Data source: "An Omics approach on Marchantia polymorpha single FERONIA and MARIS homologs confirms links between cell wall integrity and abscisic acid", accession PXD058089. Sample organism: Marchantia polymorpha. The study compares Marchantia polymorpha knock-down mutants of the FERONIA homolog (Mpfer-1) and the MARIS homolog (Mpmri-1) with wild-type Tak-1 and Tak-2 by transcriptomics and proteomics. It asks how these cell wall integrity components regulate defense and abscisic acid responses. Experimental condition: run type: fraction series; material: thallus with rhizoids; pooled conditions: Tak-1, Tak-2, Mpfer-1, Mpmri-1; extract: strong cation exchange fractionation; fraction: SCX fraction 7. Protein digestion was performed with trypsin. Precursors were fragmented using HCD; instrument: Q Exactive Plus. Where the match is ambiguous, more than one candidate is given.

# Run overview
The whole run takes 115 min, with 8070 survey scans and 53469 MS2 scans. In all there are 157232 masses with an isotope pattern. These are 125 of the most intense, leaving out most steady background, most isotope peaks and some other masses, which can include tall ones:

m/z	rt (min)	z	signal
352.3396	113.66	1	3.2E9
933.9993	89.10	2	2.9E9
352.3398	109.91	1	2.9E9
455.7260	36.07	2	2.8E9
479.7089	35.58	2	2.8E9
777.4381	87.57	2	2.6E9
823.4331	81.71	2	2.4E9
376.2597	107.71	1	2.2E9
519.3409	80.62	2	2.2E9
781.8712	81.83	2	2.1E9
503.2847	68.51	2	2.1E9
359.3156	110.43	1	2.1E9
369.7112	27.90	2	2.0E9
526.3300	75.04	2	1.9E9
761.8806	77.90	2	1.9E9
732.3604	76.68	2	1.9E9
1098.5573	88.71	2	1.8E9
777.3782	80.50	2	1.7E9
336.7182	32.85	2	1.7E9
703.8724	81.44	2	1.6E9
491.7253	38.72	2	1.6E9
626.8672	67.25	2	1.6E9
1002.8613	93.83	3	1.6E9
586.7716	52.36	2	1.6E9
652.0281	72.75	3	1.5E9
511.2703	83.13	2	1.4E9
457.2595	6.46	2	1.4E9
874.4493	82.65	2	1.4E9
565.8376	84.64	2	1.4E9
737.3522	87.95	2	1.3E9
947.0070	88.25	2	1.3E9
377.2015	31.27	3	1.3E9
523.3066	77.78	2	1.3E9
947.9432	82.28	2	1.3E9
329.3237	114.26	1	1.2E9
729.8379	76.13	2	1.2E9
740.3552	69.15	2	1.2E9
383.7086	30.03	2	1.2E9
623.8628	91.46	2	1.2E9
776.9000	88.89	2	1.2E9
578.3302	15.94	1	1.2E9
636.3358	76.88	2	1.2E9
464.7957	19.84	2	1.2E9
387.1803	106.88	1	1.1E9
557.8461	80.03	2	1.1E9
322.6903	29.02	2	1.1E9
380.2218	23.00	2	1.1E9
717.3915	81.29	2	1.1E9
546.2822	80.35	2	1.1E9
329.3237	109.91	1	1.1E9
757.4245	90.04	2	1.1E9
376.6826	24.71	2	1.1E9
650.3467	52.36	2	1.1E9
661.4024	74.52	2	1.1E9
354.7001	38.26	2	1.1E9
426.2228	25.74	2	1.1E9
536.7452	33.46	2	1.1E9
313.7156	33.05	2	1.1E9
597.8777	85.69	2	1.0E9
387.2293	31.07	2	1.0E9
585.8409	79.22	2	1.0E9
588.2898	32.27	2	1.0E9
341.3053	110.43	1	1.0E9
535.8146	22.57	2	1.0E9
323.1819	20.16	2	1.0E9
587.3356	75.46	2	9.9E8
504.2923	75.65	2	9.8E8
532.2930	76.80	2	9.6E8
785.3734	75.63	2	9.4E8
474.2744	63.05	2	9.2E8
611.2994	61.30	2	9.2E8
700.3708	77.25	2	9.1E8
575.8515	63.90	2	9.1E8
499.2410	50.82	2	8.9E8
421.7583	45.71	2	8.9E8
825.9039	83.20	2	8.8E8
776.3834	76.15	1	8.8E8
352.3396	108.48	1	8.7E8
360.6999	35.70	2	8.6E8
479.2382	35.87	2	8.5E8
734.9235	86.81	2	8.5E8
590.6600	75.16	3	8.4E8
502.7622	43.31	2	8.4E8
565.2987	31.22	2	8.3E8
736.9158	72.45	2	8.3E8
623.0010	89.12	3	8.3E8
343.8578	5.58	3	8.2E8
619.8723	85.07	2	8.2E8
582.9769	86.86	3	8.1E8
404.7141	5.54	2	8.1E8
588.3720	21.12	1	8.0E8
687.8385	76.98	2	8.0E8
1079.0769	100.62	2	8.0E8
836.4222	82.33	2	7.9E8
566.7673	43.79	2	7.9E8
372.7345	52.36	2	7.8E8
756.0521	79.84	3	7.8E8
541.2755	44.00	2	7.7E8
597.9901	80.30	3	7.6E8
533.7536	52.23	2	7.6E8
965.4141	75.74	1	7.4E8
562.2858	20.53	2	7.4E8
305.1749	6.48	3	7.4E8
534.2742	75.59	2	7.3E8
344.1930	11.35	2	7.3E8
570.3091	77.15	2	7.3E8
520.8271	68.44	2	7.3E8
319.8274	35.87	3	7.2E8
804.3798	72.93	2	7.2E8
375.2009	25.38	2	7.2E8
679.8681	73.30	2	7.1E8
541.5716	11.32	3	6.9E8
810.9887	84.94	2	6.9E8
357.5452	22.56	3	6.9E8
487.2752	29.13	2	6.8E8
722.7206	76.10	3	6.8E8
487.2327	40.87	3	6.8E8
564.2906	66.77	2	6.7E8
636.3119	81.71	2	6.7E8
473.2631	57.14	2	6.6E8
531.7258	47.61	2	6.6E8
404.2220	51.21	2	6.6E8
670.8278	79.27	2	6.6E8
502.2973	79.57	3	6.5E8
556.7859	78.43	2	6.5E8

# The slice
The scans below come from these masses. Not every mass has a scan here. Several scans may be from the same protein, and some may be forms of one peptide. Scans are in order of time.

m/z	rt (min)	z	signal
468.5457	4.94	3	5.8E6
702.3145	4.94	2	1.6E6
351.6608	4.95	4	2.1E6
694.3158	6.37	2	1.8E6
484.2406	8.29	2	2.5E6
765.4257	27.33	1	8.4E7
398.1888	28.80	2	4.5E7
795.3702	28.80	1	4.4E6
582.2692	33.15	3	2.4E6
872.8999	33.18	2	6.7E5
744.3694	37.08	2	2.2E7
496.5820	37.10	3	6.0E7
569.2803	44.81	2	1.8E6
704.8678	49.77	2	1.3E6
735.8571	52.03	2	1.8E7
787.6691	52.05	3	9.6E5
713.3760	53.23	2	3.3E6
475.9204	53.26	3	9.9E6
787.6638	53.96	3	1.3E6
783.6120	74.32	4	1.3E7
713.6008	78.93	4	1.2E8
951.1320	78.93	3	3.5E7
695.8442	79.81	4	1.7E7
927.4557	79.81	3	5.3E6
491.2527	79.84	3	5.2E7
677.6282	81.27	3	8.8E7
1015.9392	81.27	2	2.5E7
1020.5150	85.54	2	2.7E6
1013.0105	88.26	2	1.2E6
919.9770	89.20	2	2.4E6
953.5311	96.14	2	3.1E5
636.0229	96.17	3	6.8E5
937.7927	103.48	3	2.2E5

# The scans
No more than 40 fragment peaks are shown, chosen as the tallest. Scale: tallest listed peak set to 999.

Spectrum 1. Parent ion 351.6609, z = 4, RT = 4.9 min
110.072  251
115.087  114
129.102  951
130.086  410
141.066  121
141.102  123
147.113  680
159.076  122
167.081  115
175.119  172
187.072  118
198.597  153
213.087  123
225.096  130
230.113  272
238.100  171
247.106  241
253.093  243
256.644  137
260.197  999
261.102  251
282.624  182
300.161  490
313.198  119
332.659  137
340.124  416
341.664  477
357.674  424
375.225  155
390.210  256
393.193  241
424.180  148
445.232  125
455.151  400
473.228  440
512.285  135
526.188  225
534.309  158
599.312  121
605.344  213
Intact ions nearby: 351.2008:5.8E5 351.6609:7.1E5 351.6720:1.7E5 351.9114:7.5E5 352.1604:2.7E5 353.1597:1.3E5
Shortlist:
- M[+15.9949]KDNNADSHDIK (99%)
Source protein: Tubulin-specific chaperone A (AXG93_2982s1120, A0A176VYZ6)
Interpreted peaks: immonium H at 110.07, y1-H2O at 129.10, y1-NH3 at 130.09, y1 at 147.11, y4++ at 256.64, y2 at 260.20, y5++ at 300.16, DSH internal at 340.12, y6++ at 357.67, y3 at 375.23, y7++ at 393.19, DSHD internal at 455.15, y4 at 512.29, y5 at 599.31

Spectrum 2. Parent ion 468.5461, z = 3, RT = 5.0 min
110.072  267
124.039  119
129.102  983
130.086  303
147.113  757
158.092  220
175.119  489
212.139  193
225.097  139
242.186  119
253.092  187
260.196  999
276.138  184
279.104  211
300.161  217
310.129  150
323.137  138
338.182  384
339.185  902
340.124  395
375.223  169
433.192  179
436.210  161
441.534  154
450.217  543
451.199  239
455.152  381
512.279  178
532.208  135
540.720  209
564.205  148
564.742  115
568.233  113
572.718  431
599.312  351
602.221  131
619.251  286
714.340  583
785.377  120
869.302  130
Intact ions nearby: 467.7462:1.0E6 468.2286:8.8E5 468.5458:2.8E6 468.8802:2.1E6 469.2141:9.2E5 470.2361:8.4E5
The same neutral mass as scan 1, at another charge and at about the same time. Shared peaks include scan 1's y1, y2, y3, y4, y5 and y5++.
Shortlist:
- M[+15.9949]KDNNADSHDIK (99%)
Source protein: Tubulin-specific chaperone A (AXG93_2982s1120, A0A176VYZ6)
Interpreted peaks: immonium H at 110.07, y1-H2O at 129.10, y1-NH3 at 130.09, y1 at 147.11, b2-CH4SO at 212.14, SH internal at 225.10, y2-H2O at 242.19, HD internal at 253.09, y2 at 260.20, b2 at 276.14, y5++ at 300.16, b5++ at 310.13, DSH internal at 340.12, y3 at 375.22, y8++ at 450.22, DSHD internal at 455.15, y4 at 512.28, b10-NH3++ at 564.21, y10++ at 564.74, b10++ at 572.72, y5 at 599.31, b5-NH3 at 602.22, b5 at 619.25, y6 at 714.34, y7 at 785.38

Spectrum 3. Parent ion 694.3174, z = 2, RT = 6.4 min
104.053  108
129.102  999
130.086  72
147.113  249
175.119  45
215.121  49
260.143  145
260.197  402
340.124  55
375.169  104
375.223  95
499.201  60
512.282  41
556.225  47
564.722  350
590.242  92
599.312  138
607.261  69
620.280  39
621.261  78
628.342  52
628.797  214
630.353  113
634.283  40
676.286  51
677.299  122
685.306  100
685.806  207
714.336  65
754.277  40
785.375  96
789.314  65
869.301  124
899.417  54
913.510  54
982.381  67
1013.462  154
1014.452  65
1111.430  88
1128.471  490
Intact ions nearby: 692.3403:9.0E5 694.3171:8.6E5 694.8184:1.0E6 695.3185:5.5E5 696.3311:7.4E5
Relative to scan 1, this peptide measures about 15.99 Da lighter. Shared peaks include scan 1's y1, y2, y3, y4 and y5.
Shortlist:
- MKDNNADSHDIK (99%)
Source protein: Tubulin-specific chaperone A (AXG93_2982s1120, A0A176VYZ6)
Interpreted peaks: immonium M at 104.05, y1-H2O at 129.10, y1-NH3 at 130.09, y1 at 147.11, b2 at 260.14, y2 at 260.20, DSH internal at 340.12, b3 at 375.17, y3 at 375.22, y4 at 512.28, b10++ at 564.72, y5 at 599.31, y11-NH3++ at 620.28, b11++ at 621.26, y11++ at 628.80, parent-H2O++ at 685.31, parent-NH3++ at 685.81, y6 at 714.34, y7 at 785.38, b7 at 789.31, y8 at 899.42, y9 at 1013.46, y10 at 1128.47

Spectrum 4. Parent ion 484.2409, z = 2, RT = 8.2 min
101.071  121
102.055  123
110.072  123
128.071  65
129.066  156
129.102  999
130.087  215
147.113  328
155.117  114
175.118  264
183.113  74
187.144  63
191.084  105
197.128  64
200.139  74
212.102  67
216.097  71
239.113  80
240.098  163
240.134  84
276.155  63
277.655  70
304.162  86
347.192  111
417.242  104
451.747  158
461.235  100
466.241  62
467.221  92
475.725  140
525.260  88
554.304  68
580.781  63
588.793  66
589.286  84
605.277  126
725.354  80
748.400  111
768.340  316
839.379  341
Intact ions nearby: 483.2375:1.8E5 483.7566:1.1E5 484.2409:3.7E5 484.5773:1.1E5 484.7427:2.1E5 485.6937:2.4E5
Shortlist:
- KELSSM[+15.9949]EK (70%)
Source protein: Leucine-rich repeat and coiled-coil domain-containing protein 1 (AXG93_2752s2100, A0A176VUU5), if the peptide is right
Interpreted peaks: immonium E at 102.06, y1-H2O at 129.10, y1-NH3 at 130.09, y1 at 147.11, b2-H2O at 240.13, y2 at 276.16, parent-NH3++ at 475.73, y7 at 839.38

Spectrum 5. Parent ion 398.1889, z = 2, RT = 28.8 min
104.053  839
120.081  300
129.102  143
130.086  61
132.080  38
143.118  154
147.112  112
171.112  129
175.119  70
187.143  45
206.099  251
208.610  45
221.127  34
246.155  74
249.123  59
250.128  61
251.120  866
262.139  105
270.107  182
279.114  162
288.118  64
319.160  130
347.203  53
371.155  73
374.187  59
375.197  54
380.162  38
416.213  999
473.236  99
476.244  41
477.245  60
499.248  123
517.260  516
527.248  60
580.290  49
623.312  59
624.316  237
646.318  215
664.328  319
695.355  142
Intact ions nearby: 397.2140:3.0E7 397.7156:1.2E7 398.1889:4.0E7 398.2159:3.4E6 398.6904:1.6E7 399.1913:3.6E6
Shortlist:
- MFTPGDK (99%)
Source protein: Uncharacterized protein (AXG93_2278s1080, A0A176WG27)
Interpreted peaks: immonium M at 104.05, immonium F at 120.08, y1-H2O at 129.10, y1-NH3 at 130.09, y1 at 147.11, y4++ at 208.61, FT-CO internal at 221.13, FT internal at 249.12, y5-H2O++ at 250.13, a2 at 251.12, y2 at 262.14, PGD internal at 270.11, b2 at 279.11, y3 at 319.16, TPGD internal at 371.16, b3 at 380.16, y4 at 416.21, y5-H2O at 499.25, y5 at 517.26, y6-H2O at 646.32, y6 at 664.33

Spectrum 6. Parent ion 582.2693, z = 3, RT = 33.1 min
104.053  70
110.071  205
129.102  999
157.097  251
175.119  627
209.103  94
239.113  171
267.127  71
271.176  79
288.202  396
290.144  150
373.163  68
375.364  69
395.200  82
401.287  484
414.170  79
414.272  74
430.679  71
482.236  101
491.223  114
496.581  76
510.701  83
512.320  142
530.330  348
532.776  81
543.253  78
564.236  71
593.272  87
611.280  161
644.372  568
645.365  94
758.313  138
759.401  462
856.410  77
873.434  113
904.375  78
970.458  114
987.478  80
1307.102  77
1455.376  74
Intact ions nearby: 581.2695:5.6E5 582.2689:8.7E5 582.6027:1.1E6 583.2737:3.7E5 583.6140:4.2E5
Shortlist:
- GVTHSEM[+15.9949]NNDNELLR (99%)
Source protein: Pirin N-terminal domain-containing protein (AXG93_2817s1390, A0A176W2P0)
Interpreted peaks: immonium M at 104.05, immonium H at 110.07, a2 at 129.10, b2 at 157.10, y1 at 175.12, TH internal at 239.11, y2-NH3 at 271.18, y2 at 288.20, b4 at 395.20, y3 at 401.29, b5 at 482.24, y4-H2O at 512.32, y4 at 530.33, b6-H2O at 593.27, b6 at 611.28, y5 at 644.37, b7 at 758.31, y6 at 759.40, y7-NH3 at 856.41, y7 at 873.43, y8-NH3 at 970.46, y8 at 987.48

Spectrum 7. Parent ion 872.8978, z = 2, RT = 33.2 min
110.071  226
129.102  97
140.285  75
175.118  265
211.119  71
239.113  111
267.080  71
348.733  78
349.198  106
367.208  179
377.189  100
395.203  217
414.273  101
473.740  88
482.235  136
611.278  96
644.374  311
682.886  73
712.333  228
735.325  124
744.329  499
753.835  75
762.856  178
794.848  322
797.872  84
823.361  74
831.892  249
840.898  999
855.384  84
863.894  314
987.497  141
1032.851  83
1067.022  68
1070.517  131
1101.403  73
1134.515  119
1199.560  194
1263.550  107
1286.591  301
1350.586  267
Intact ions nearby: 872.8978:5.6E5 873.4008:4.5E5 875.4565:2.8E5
Same neutral mass as scan 6, at another charge and at about the same time. Shared peaks include that scan's b4, b5, b6, y1, y5 and y8.
Shortlist:
- GVTHSEM[+15.9949]NNDNELLR (99%)
Source protein: Pirin N-terminal domain-containing protein (AXG93_2817s1390, A0A176W2P0)
Interpreted peaks: immonium H at 110.07, a2 at 129.10, y1 at 175.12, TH-CO internal at 211.12, TH internal at 239.11, a4 at 367.21, b4-H2O at 377.19, b4 at 395.20, b5 at 482.24, b6 at 611.28, y5 at 644.37, y12-CH4SO++ at 712.33, y12-H2O++ at 735.33, y12++ at 744.33, y13-CH4SO++ at 762.86, y13++ at 794.85, parent-CH4SO++ at 840.90, parent-H2O++ at 863.89, y8 at 987.50, y9-CH4SO at 1070.52, y9 at 1134.52, y10-CH4SO at 1199.56, y10 at 1263.55, y11-CH4SO at 1286.59, y11 at 1350.59

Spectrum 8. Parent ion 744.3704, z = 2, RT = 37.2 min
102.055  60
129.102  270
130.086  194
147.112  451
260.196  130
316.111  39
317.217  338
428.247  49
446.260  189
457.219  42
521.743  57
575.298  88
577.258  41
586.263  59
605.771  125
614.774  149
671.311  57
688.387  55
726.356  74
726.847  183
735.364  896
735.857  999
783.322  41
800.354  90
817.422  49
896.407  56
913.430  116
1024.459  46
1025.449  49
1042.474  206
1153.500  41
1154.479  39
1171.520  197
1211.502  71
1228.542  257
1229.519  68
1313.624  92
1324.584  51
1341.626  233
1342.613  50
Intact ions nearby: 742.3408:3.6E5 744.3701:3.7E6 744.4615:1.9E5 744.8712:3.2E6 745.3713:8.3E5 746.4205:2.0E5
Shortlist:
- QQREEELEEGLK (99%)
Source protein: Uncharacterized protein (AXG93_2278s1080, A0A176WG27)
Interpreted peaks: immonium E at 102.06, y1-H2O at 129.10, y1-NH3 at 130.09, y1 at 147.11, y2 at 260.20, EEG internal at 316.11, y3 at 317.22, y4-H2O at 428.25, y4 at 446.26, b7++ at 457.22, b8++ at 521.74, y5 at 575.30, b9-H2O++ at 577.26, b9++ at 586.26, b10-H2O++ at 605.77, b10++ at 614.77, b5 at 671.31, y6 at 688.39, parent-H2O++ at 735.36, parent-NH3++ at 735.86, b6-NH3 at 783.32, b6 at 800.35, y7 at 817.42, b7-NH3 at 896.41, b7 at 913.43, b8-H2O at 1024.46, b8-NH3 at 1025.45, b8 at 1042.47, b9-H2O at 1153.50, b9 at 1171.52, b10 at 1228.54, a11 at 1313.62, b11 at 1341.63

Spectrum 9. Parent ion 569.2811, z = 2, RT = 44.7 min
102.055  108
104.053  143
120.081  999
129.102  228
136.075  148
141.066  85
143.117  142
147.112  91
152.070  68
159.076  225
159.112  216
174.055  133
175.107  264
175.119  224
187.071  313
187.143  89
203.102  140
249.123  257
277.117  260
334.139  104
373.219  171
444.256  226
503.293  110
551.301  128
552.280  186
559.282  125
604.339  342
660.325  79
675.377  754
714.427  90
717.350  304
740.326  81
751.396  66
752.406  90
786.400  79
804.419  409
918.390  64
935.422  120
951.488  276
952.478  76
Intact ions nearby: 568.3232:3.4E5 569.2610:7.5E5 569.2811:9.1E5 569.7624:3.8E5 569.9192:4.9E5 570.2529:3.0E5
Shortlist:
- GEFEATNTLR (99%)
Source protein: UBX domain-containing protein (Mp_4g19030, A0AAF6BBG3)
Interpreted peaks: immonium E at 102.06, immonium F at 120.08, a2 at 159.08, y1 at 175.12, b2 at 187.07, EF-CO internal at 249.12, EF internal at 277.12, b3 at 334.14, y4 at 503.29, y5 at 604.34, y6 at 675.38, y7 at 804.42, y8 at 951.49

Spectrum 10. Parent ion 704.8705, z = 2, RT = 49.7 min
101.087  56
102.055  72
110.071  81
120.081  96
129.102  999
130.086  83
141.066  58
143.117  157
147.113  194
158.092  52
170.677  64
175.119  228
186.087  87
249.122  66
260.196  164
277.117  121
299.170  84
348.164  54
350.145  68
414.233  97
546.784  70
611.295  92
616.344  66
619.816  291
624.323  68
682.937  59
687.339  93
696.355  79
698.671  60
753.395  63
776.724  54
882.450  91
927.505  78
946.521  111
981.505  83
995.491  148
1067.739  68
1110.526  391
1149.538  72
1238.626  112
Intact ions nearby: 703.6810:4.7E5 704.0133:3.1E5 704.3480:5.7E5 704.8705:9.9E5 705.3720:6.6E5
Shortlist:
- GLKDSEYQVELK (90%)
Source protein: Pirin N-terminal domain-containing protein (AXG93_2817s1390, A0A176W2P0)
Interpreted peaks: immonium E at 102.06, y1-H2O at 129.10, y1-NH3 at 130.09, a2 at 143.12, y1 at 147.11, y2 at 260.20, b4 at 414.23, y10-NH3++ at 611.30, y10++ at 619.82, parent-NH3++ at 696.36, y8 at 995.49, y9 at 1110.53, b10 at 1149.54, y10 at 1238.63

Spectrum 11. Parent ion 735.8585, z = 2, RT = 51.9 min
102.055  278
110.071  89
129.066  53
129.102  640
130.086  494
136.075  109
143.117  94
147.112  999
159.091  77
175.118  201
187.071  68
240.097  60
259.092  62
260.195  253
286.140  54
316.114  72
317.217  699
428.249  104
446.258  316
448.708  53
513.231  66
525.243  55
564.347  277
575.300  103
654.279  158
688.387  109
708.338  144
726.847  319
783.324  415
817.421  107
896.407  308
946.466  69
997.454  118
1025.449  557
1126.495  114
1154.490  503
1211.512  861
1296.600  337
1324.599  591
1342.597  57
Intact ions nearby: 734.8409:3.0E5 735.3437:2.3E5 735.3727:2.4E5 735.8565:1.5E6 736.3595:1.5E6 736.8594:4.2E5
Against scan 8, the neutral mass is about 17.02 Da lighter. Shared peaks include scan 8's y1, y2, y3, y4, y5, y6 and y7. Shifted by that mass, divided by the ion's charge: that scan's b5 to 654.28, b6 to 783.32, b7 to 896.41, b7++ to 448.71, b8 to 1025.45.
Shortlist:
- [-17.0265]-QQREEELEEGLK (99%)
Source protein: Uncharacterized protein (AXG93_2278s1080, A0A176WG27)
Interpreted peaks: immonium E at 102.06, y1-H2O at 129.10, y1-NH3 at 130.09, y1 at 147.11, EG internal at 187.07, b2 at 240.10, EE internal at 259.09, y2 at 260.20, EEG internal at 316.11, y3 at 317.22, y4-H2O at 428.25, y4 at 446.26, b7++ at 448.71, b8++ at 513.23, b4 at 525.24, y5 at 575.30, b5 at 654.28, y6 at 688.39, parent-H2O++ at 726.85, b6 at 783.32, y7 at 817.42, b7 at 896.41, y8 at 946.47, a8 at 997.45, b8 at 1025.45, a9 at 1126.50, b9 at 1154.49, b10 at 1211.51, a11 at 1296.60, b11 at 1324.60

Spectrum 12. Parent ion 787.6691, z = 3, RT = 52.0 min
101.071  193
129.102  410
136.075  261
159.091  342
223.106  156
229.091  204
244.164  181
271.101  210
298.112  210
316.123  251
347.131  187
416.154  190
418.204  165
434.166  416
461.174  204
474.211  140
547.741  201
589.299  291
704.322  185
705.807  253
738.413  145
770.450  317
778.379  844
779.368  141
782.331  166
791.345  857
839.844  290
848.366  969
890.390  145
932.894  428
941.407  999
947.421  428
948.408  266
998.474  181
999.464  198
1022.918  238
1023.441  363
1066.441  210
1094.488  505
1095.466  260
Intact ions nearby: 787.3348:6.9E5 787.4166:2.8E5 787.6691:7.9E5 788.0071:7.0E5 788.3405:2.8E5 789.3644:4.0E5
Shortlist:
- GGNSYWNGNSTQFGGEDGNKRD with an M+1 precursor (99%)
Source protein: UBX domain-containing protein (Mp_4g19030, A0AAF6BBG3)
Interpreted peaks: immonium Q at 101.07, immonium Y at 136.08, immonium W at 159.09, b3 at 229.09, b4-H2O at 298.11, b4 at 316.12, b5-H2O at 461.17, y9++ at 474.21, y10++ at 547.74, y5 at 589.30, y6 at 704.32, y13++ at 705.81, y15-H2O++ at 782.33, y15++ at 791.35, y16-NH3++ at 839.84, y16++ at 848.37, y8 at 890.39, y17-NH3++ at 932.89, y17++ at 941.41, y9 at 947.42, y18++ at 1022.92, y19++ at 1066.44, y10 at 1094.49

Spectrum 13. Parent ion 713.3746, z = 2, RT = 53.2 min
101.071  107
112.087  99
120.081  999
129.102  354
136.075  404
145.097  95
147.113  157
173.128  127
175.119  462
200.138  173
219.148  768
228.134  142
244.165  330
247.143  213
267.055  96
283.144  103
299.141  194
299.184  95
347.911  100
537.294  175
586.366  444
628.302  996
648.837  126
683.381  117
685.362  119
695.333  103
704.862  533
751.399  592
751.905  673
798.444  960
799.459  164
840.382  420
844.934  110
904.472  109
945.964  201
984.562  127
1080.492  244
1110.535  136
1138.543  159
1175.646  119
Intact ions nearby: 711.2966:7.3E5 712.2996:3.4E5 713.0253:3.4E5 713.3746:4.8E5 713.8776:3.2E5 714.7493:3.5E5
Shortlist:
- NIREDPDLANLR (90%)
Source protein: Uncharacterized protein (AXG93_2278s1080, A0A176WG27)
Interpreted peaks: immonium R-NH3 at 112.09, y1 at 175.12, a2 at 200.14, b2 at 228.13, y5 at 586.37, b5 at 628.30, y6-H2O at 683.38, parent-NH3++ at 704.86, y7 at 798.44, b7 at 840.38, b10 at 1138.54

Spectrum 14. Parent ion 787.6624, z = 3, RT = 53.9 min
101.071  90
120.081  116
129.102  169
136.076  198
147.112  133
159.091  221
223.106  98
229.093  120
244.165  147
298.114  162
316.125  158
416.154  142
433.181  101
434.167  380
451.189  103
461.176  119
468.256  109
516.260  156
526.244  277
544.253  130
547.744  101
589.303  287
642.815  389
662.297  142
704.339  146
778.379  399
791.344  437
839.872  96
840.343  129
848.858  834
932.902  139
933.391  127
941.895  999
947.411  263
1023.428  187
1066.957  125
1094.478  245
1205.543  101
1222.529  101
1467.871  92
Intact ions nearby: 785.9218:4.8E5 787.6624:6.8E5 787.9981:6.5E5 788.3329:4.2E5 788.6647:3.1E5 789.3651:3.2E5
Shortlist:
- GGNSYWN[+0.9840]GNSTQFGGEDGNKRD (98%)
Source protein: UBX domain-containing protein (Mp_4g19030, A0AAF6BBG3)
Interpreted peaks: immonium Q at 101.07, immonium F at 120.08, immonium Y at 136.08, immonium W at 159.09, b3 at 229.09, b4-H2O at 298.11, b4 at 316.13, b5-H2O at 461.18, y10++ at 547.74, y5 at 589.30, y12++ at 662.30, y6 at 704.34, y15++ at 791.34, y16-NH3++ at 840.34, y16++ at 848.86, y17-H2O++ at 932.90, y17-NH3++ at 933.39, y17++ at 941.90, y9 at 947.41, y18++ at 1023.43, y19++ at 1066.96, y10 at 1094.48, y11 at 1222.53

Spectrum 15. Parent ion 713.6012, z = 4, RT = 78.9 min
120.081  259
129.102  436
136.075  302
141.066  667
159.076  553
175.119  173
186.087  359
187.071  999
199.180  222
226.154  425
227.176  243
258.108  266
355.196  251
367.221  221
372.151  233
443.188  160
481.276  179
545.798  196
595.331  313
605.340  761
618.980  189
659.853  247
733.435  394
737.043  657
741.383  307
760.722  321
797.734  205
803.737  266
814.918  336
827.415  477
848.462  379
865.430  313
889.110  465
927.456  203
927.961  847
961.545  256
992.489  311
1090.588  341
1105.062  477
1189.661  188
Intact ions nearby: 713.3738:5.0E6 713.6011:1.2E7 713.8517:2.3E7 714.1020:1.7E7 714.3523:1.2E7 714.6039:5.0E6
Shortlist:
- ADANAEAPKEPEFYEVELDKPYGLR (99%)
Source protein: Uncharacterized protein (AXG93_2278s1080, A0A176WG27)
Interpreted peaks: immonium F at 120.08, immonium Y at 136.08, a2 at 159.08, y1 at 175.12, AN internal at 186.09, b2 at 187.07, PK internal at 226.15, b3 at 258.11, PKE internal at 355.20, y6++ at 367.22, b4 at 372.15, b5 at 443.19, y8++ at 481.28, y9++ at 545.80, y10++ at 595.33, y5 at 605.34, y15+++ at 618.98, y11++ at 659.85, y6 at 733.44, y18+++ at 737.04, y12++ at 741.38, y19+++ at 760.72, y20+++ at 803.74, y13++ at 814.92, y21+++ at 827.42, y7 at 848.46, y22+++ at 865.43, y23+++ at 889.11, y24+++ at 927.46, y15++ at 927.96, y8 at 961.55, y16++ at 992.49, y9 at 1090.59, y18++ at 1105.06, y10 at 1189.66

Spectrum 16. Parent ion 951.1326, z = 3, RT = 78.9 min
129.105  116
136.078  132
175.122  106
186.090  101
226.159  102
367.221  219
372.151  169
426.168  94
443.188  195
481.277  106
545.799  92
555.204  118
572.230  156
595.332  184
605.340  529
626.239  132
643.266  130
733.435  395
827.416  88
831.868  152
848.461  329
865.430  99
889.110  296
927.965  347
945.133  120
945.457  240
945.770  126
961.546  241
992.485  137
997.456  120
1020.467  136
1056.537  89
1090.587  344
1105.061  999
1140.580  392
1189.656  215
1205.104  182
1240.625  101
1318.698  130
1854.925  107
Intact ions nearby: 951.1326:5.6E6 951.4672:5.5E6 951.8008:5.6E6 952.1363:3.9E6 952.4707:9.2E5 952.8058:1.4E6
Same neutral mass as scan 15, in a different charge state and at about the same time. Recurring here: scan 15's y9++, y10, y10++, y15++, y16++, y18++, y22+++ and y23+++.
Shortlist:
- ADANAEAPKEPEFYEVELDKPYGLR (99%)
Source protein: Uncharacterized protein (AXG93_2278s1080, A0A176WG27)
Interpreted peaks: immonium Y at 136.08, y6++ at 367.22, b4 at 372.15, b5 at 443.19, y8++ at 481.28, y9++ at 545.80, b6-NH3 at 555.20, b6 at 572.23, y10++ at 595.33, y5 at 605.34, b7-NH3 at 626.24, b7 at 643.27, y6 at 733.44, b15++ at 831.87, y7 at 848.46, y22+++ at 865.43, y23+++ at 889.11, y15++ at 927.97, parent-H2O+++ at 945.13, parent-NH3+++ at 945.46, y8 at 961.55, y16++ at 992.49, b10 at 997.46, y17++ at 1056.54, y9 at 1090.59, y18++ at 1105.06, y19++ at 1140.58, y10 at 1189.66, y20++ at 1205.10, y21++ at 1240.63, y11 at 1318.70, y15 at 1854.93

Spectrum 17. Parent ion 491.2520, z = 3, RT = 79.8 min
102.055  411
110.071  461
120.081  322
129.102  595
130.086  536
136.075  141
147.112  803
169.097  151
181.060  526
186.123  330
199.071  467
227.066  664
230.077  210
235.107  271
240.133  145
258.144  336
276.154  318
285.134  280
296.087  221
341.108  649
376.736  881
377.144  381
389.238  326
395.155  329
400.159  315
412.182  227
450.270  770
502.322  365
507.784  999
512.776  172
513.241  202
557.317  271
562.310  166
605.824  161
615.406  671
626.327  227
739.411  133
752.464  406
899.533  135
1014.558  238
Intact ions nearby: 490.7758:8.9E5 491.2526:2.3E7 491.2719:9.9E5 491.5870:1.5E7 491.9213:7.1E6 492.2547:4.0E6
Shortlist:
- EDNVDFHLLLEK (99%)
Source protein: Uncharacterized protein (AXG93_2931s1250, A0A176VX81)
Interpreted peaks: a1 at 102.06, immonium H at 110.07, immonium F at 120.08, y1-H2O at 129.10, y1-NH3 at 130.09, y1 at 147.11, b2-H2O at 227.07, DN internal at 230.08, y2-H2O at 258.14, y2 at 276.15, FH internal at 285.13, b3-H2O at 341.11, y6++ at 376.74, y3 at 389.24, DFH internal at 400.16, y7++ at 450.27, y4 at 502.32, y8++ at 507.78, DFHL internal at 513.24, y9++ at 557.32, y10-NH3++ at 605.82, y5 at 615.41, y6 at 752.46, y7 at 899.53, y8 at 1014.56

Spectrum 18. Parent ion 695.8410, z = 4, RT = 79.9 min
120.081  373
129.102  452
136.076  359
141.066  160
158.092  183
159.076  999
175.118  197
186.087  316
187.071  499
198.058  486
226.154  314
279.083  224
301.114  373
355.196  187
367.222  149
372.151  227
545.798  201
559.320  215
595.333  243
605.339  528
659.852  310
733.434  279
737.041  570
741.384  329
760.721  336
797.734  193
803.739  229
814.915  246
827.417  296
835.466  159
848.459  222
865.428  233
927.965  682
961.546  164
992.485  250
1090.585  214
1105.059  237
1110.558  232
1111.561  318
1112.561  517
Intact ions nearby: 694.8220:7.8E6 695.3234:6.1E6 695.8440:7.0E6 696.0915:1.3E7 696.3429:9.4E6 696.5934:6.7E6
Against scan 15, the neutral mass is about 71.04 Da lighter. Shared peaks include that scan's y15++, y16++, y18++, y18+++, y19+++, y20+++, y21+++ and y22+++. Shifted by that mass: that scan's b3 to 187.07 (b2 here), b4 to 301.11 (b3 here), b5 to 372.15 (b4 here).
Shortlist:
- DANAEAPKEPEFYEVELDKPYGLR (99%)
Source protein: Uncharacterized protein (AXG93_2278s1080, A0A176WG27)
Interpreted peaks: immonium F at 120.08, immonium Y at 136.08, y1-NH3 at 158.09, a2 at 159.08, y1 at 175.12, AN internal at 186.09, b2 at 187.07, PK internal at 226.15, b3 at 301.11, PKE internal at 355.20, y6++ at 367.22, b4 at 372.15, y9++ at 545.80, y10++ at 595.33, y5 at 605.34, y11++ at 659.85, y6 at 733.43, y18+++ at 737.04, y12++ at 741.38, y19+++ at 760.72, y20+++ at 803.74, y13++ at 814.92, y21+++ at 827.42, y7 at 848.46, y22+++ at 865.43, y15++ at 927.97, y8 at 961.55, y16++ at 992.49, y9 at 1090.59, y18++ at 1105.06

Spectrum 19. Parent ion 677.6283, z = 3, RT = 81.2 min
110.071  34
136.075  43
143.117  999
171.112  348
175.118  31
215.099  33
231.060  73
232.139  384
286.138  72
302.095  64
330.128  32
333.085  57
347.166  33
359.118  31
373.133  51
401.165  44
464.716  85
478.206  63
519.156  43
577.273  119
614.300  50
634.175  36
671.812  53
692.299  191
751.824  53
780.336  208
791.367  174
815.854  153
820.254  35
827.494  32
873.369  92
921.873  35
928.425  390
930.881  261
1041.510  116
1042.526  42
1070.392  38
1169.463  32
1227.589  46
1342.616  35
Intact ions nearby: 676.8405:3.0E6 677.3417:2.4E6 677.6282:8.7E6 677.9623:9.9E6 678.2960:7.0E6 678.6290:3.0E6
Shortlist:
- AVDDAGC[+57.0215]DWIHVDVMDGR (99%)
Source protein: ribulose-phosphate 3-epimerase (AXG93_763s1190, A0A176WRD6)
Interpreted peaks: immonium H at 110.07, a2 at 143.12, b2 at 171.11, y1 at 175.12, DD internal at 231.06, y2 at 232.14, b3 at 286.14, DDA internal at 302.10, VDD internal at 330.13, GC[+57.0215]D internal at 333.09, y3 at 347.17, DDAG internal at 359.12, b4 at 401.17, y8++ at 464.72, y4 at 478.21, y5 at 577.27, y10++ at 614.30, y11++ at 671.81, y6 at 692.30, y12++ at 751.82, y13++ at 780.34, y7 at 791.37, y14++ at 815.85, y15++ at 873.37, y16-H2O++ at 921.87, y8 at 928.43, y16++ at 930.88, y9 at 1041.51, y10 at 1227.59, y11 at 1342.62

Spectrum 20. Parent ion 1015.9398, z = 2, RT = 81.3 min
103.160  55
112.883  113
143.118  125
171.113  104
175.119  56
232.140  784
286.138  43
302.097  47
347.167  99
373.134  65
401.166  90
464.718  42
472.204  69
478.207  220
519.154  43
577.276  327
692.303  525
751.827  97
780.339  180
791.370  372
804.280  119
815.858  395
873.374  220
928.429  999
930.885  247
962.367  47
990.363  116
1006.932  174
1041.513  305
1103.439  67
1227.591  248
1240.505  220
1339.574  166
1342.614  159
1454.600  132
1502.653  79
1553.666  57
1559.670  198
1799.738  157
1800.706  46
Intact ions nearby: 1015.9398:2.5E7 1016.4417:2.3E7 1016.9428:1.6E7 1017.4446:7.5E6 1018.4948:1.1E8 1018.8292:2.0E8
The same neutral mass as scan 19, at another charge and at about the same time. The peaks in common include that scan's y9, y10, y11, y12++, y13++, y14++, y15++ and y16++.
Shortlist:
- AVDDAGC[+57.0215]DWIHVDVMDGR (99%)
Source protein: ribulose-phosphate 3-epimerase (AXG93_763s1190, A0A176WRD6)
Interpreted peaks: a2 at 143.12, b2 at 171.11, y1 at 175.12, y2 at 232.14, b3 at 286.14, DDA internal at 302.10, y3 at 347.17, b4 at 401.17, b5 at 472.20, y4 at 478.21, y5 at 577.28, y6 at 692.30, y12++ at 751.83, y13++ at 780.34, y7 at 791.37, b8 at 804.28, y14++ at 815.86, y15++ at 873.37, y8 at 928.43, y16++ at 930.89, a9 at 962.37, b9 at 990.36, parent-H2O++ at 1006.93, y9 at 1041.51, b10 at 1103.44, y10 at 1227.59, b11 at 1240.51, b12 at 1339.57, y11 at 1342.61, b13 at 1454.60, y12 at 1502.65, b14 at 1553.67, y13 at 1559.67, b16 at 1799.74

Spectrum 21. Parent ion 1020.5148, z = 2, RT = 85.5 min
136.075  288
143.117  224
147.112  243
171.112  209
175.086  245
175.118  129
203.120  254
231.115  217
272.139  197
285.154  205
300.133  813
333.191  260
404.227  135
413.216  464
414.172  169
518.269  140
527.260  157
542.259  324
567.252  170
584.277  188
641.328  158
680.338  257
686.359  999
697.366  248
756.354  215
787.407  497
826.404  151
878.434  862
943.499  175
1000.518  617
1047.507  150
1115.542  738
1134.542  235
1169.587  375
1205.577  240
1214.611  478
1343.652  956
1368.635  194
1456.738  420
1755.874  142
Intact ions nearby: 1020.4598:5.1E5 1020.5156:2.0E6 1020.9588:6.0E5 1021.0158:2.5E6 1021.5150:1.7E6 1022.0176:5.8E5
Shortlist:
- GINPW[+15.9949]IEVDGGVTPANAWK (70%)
- GINP[+15.9949]WIEVDGGVTPANAWK (5%)
The fragments leave the site open.
Source protein: ribulose-phosphate 3-epimerase (AXG93_763s1190, A0A176WRD6), if the peptide is right
Interpreted peaks for the first candidate: a2 at 143.12, y1 at 147.11, b2 at 171.11, PW[+15.9949]-CO internal at 272.14, b3 at 285.15, PW[+15.9949] internal at 300.13, y2 at 333.19, y3 at 404.23, PW[+15.9949]I internal at 413.22, NPW[+15.9949] internal at 414.17, y4 at 518.27, INPW[+15.9949] internal at 527.26, PW[+15.9949]IE internal at 542.26, b5-NH3 at 567.25, b5 at 584.28, PW[+15.9949]IEV internal at 641.33, b6-NH3 at 680.34, y6 at 686.36, b6 at 697.37, PW[+15.9949]IEVD internal at 756.35, y7 at 787.41, b7 at 826.40, y16++ at 878.43, y9 at 943.50, y10 at 1000.52, y11 at 1115.54, y12 at 1214.61, y13 at 1343.65, y14 at 1456.74, y16 at 1755.87

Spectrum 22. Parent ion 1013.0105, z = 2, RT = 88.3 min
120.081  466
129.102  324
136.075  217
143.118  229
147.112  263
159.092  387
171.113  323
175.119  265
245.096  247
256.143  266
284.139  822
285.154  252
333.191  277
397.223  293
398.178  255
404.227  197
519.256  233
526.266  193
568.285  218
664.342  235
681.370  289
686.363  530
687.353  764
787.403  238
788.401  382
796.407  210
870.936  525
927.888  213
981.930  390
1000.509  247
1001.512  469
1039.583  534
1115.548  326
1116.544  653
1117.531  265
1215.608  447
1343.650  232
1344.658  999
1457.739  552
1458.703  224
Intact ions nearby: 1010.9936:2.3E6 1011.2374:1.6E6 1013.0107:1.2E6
Shortlist:
- GINPWIEVDGGVTPAN[+0.9840]AWK (98%)
Source protein: ribulose-phosphate 3-epimerase (AXG93_763s1190, A0A176WRD6)
Interpreted peaks: y1-H2O at 129.10, a2 at 143.12, y1 at 147.11, immonium W at 159.09, b2 at 171.11, PW-CO internal at 256.14, PW internal at 284.14, b3 at 285.15, y2 at 333.19, PWI internal at 397.22, y3 at 404.23, y4 at 519.26, PWIE internal at 526.27, b5 at 568.29, b6-NH3 at 664.34, b6 at 681.37, y6 at 687.35, y7 at 788.40, y16++ at 870.94, y10 at 1001.51, y11 at 1116.54, y12 at 1215.61, y13 at 1344.66, y14 at 1457.74

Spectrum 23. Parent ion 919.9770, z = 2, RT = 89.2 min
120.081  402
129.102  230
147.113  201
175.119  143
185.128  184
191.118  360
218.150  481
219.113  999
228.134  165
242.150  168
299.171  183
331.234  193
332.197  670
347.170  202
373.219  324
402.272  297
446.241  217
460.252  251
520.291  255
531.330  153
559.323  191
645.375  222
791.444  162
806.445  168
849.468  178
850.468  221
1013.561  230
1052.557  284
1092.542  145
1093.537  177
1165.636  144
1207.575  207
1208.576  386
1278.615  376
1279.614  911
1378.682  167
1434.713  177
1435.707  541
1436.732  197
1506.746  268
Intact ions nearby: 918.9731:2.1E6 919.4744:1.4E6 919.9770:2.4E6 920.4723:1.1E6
Shortlist:
- IAGGSTDALNFSAIFPTR with an M+1 precursor (99%)
Source protein: UBX domain-containing protein (Mp_4g19030, A0AAF6BBG3)
Interpreted peaks: immonium F at 120.08, y1 at 175.12, b2 at 185.13, b3 at 242.15, b4 at 299.17, AIF internal at 332.20, y3 at 373.22, ALNF internal at 446.24, y4 at 520.29, y7 at 791.44, y9 at 1052.56, y10 at 1165.64, y13-NH3 at 1435.71

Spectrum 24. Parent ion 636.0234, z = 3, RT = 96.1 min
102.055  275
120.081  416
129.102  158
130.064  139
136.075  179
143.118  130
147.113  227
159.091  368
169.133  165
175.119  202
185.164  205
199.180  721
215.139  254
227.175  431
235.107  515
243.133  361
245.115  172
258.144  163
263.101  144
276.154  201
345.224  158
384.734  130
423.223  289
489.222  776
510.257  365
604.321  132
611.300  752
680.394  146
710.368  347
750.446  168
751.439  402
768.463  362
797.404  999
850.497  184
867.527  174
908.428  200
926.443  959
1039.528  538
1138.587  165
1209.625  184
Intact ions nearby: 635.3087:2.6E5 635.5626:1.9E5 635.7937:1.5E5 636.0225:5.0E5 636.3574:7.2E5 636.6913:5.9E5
Shortlist:
- LIVNTGVAVLESVTSFEK (99%)
Source protein: Uncharacterized protein (AXG93_2931s1250, A0A176VX81)
Interpreted peaks: immonium E at 102.06, immonium F at 120.08, y1-H2O at 129.10, y1 at 147.11, a2 at 199.18, LE-CO internal at 215.14, b2 at 227.18, SF internal at 235.11, LE internal at 243.13, y2-H2O at 258.14, y2 at 276.15, y3 at 423.22, y4 at 510.26, y5 at 611.30, b7-NH3 at 680.39, y6 at 710.37, b8-H2O at 750.45, b8-NH3 at 751.44, b8 at 768.46, y7 at 797.40, b9-NH3 at 850.50, b9 at 867.53, y8-H2O at 908.43, y8 at 926.44, y9 at 1039.53, y10 at 1138.59, y11 at 1209.63

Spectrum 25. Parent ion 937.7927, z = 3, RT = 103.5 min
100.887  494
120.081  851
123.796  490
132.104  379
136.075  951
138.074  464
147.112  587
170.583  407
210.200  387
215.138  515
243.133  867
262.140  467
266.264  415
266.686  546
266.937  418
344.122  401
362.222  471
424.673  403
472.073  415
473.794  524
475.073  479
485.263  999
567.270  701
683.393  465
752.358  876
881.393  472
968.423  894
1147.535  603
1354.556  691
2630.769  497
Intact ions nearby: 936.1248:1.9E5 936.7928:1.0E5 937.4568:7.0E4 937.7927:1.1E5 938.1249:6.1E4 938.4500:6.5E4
Shortlist: no confident match

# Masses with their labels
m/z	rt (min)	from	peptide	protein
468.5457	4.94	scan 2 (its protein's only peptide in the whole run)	M[+15.9949]KDNNADSHDIK	Tubulin-specific chaperone A (A0A176VYZ6) (rests on one peptide)
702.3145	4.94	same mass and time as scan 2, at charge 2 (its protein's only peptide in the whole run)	M[+15.9949]KDNNADSHDIK	Tubulin-specific chaperone A (A0A176VYZ6) (rests on one peptide)
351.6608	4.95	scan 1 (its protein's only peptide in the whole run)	M[+15.9949]KDNNADSHDIK	Tubulin-specific chaperone A (A0A176VYZ6) (rests on one peptide)
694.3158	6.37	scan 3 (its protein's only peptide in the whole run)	MKDNNADSHDIK	Tubulin-specific chaperone A (A0A176VYZ6) (rests on one peptide)
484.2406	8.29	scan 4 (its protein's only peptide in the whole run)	KELSSM[+15.9949]EK (uncertain)	Leucine-rich repeat and coiled-coil domain-containing protein 1 (A0A176VUU5), if the peptide is right (rests on one peptide)
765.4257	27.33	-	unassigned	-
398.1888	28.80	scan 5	MFTPGDK	Uncharacterized protein (A0A176WG27)
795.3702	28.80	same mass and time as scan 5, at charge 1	MFTPGDK	Uncharacterized protein (A0A176WG27)
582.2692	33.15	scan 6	GVTHSEM[+15.9949]NNDNELLR	Pirin N-terminal domain-containing protein (A0A176W2P0)
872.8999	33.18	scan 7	GVTHSEM[+15.9949]NNDNELLR	Pirin N-terminal domain-containing protein (A0A176W2P0)
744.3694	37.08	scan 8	QQREEELEEGLK	Uncharacterized protein (A0A176WG27)
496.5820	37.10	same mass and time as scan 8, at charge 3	QQREEELEEGLK	Uncharacterized protein (A0A176WG27)
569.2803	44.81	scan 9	GEFEATNTLR	UBX domain-containing protein (A0AAF6BBG3)
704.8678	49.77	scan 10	GLKDSEYQVELK	Pirin N-terminal domain-containing protein (A0A176W2P0)
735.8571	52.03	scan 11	[-17.0265]-QQREEELEEGLK	Uncharacterized protein (A0A176WG27)
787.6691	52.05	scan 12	GGNSYWNGNSTQFGGEDGNKRD with an M+1 precursor	UBX domain-containing protein (A0AAF6BBG3)
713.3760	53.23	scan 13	NIREDPDLANLR	Uncharacterized protein (A0A176WG27)
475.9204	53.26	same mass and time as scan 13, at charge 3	NIREDPDLANLR	Uncharacterized protein (A0A176WG27)
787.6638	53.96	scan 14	GGNSYWN[+0.9840]GNSTQFGGEDGNKRD	UBX domain-containing protein (A0AAF6BBG3)
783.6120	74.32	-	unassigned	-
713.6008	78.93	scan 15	ADANAEAPKEPEFYEVELDKPYGLR	Uncharacterized protein (A0A176WG27)
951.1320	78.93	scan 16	ADANAEAPKEPEFYEVELDKPYGLR	Uncharacterized protein (A0A176WG27)
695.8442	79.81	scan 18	DANAEAPKEPEFYEVELDKPYGLR	Uncharacterized protein (A0A176WG27)
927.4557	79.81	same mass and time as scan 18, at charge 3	DANAEAPKEPEFYEVELDKPYGLR	Uncharacterized protein (A0A176WG27)
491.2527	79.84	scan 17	EDNVDFHLLLEK	Uncharacterized protein (A0A176VX81)
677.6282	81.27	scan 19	AVDDAGC[+57.0215]DWIHVDVMDGR	ribulose-phosphate 3-epimerase (A0A176WRD6)
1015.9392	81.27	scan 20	AVDDAGC[+57.0215]DWIHVDVMDGR	ribulose-phosphate 3-epimerase (A0A176WRD6)
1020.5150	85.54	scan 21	GINPW[+15.9949]IEVDGGVTPANAWK (uncertain)	ribulose-phosphate 3-epimerase (A0A176WRD6), if the peptide is right
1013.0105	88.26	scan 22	GINPWIEVDGGVTPAN[+0.9840]AWK	ribulose-phosphate 3-epimerase (A0A176WRD6)
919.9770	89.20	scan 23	IAGGSTDALNFSAIFPTR with an M+1 precursor	UBX domain-containing protein (A0AAF6BBG3)
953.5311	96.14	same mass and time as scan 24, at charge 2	LIVNTGVAVLESVTSFEK	Uncharacterized protein (A0A176VX81)
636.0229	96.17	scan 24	LIVNTGVAVLESVTSFEK	Uncharacterized protein (A0A176VX81)
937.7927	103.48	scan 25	unassigned	-

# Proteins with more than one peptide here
- Scans 5, 8, 11, 13, 15, 16 and 18: 5 peptides of Uncharacterized protein (AXG93_2278s1080, A0A176WG27). These scans cover residues 73-97, 122-128, 209-220 and 284-295 of its 330 residues.
- Scans 6, 7 and 10: 2 peptides of Pirin N-terminal domain-containing protein (AXG93_2817s1390, A0A176W2P0). These scans cover residues 149-163 and 270-281 of its 298 residues.
- Scans 9, 12, 14 and 23: 3 peptides of UBX domain-containing protein (Mp_4g19030, A0AAF6BBG3). These scans cover residues 62-79, 266-275 and 454-475 of its 475 residues.
- Scans 17 and 24: 2 peptides of Uncharacterized protein (AXG93_2931s1250, A0A176VX81). These scans cover residues 279-296 and 315-326 of its 395 residues.
- Scans 19, 20 and 22: 2 peptides of ribulose-phosphate 3-epimerase (AXG93_763s1190, A0A176WRD6). These scans cover residues 267-284 and 413-431 of its 470 residues. Scan 21 may belong here too.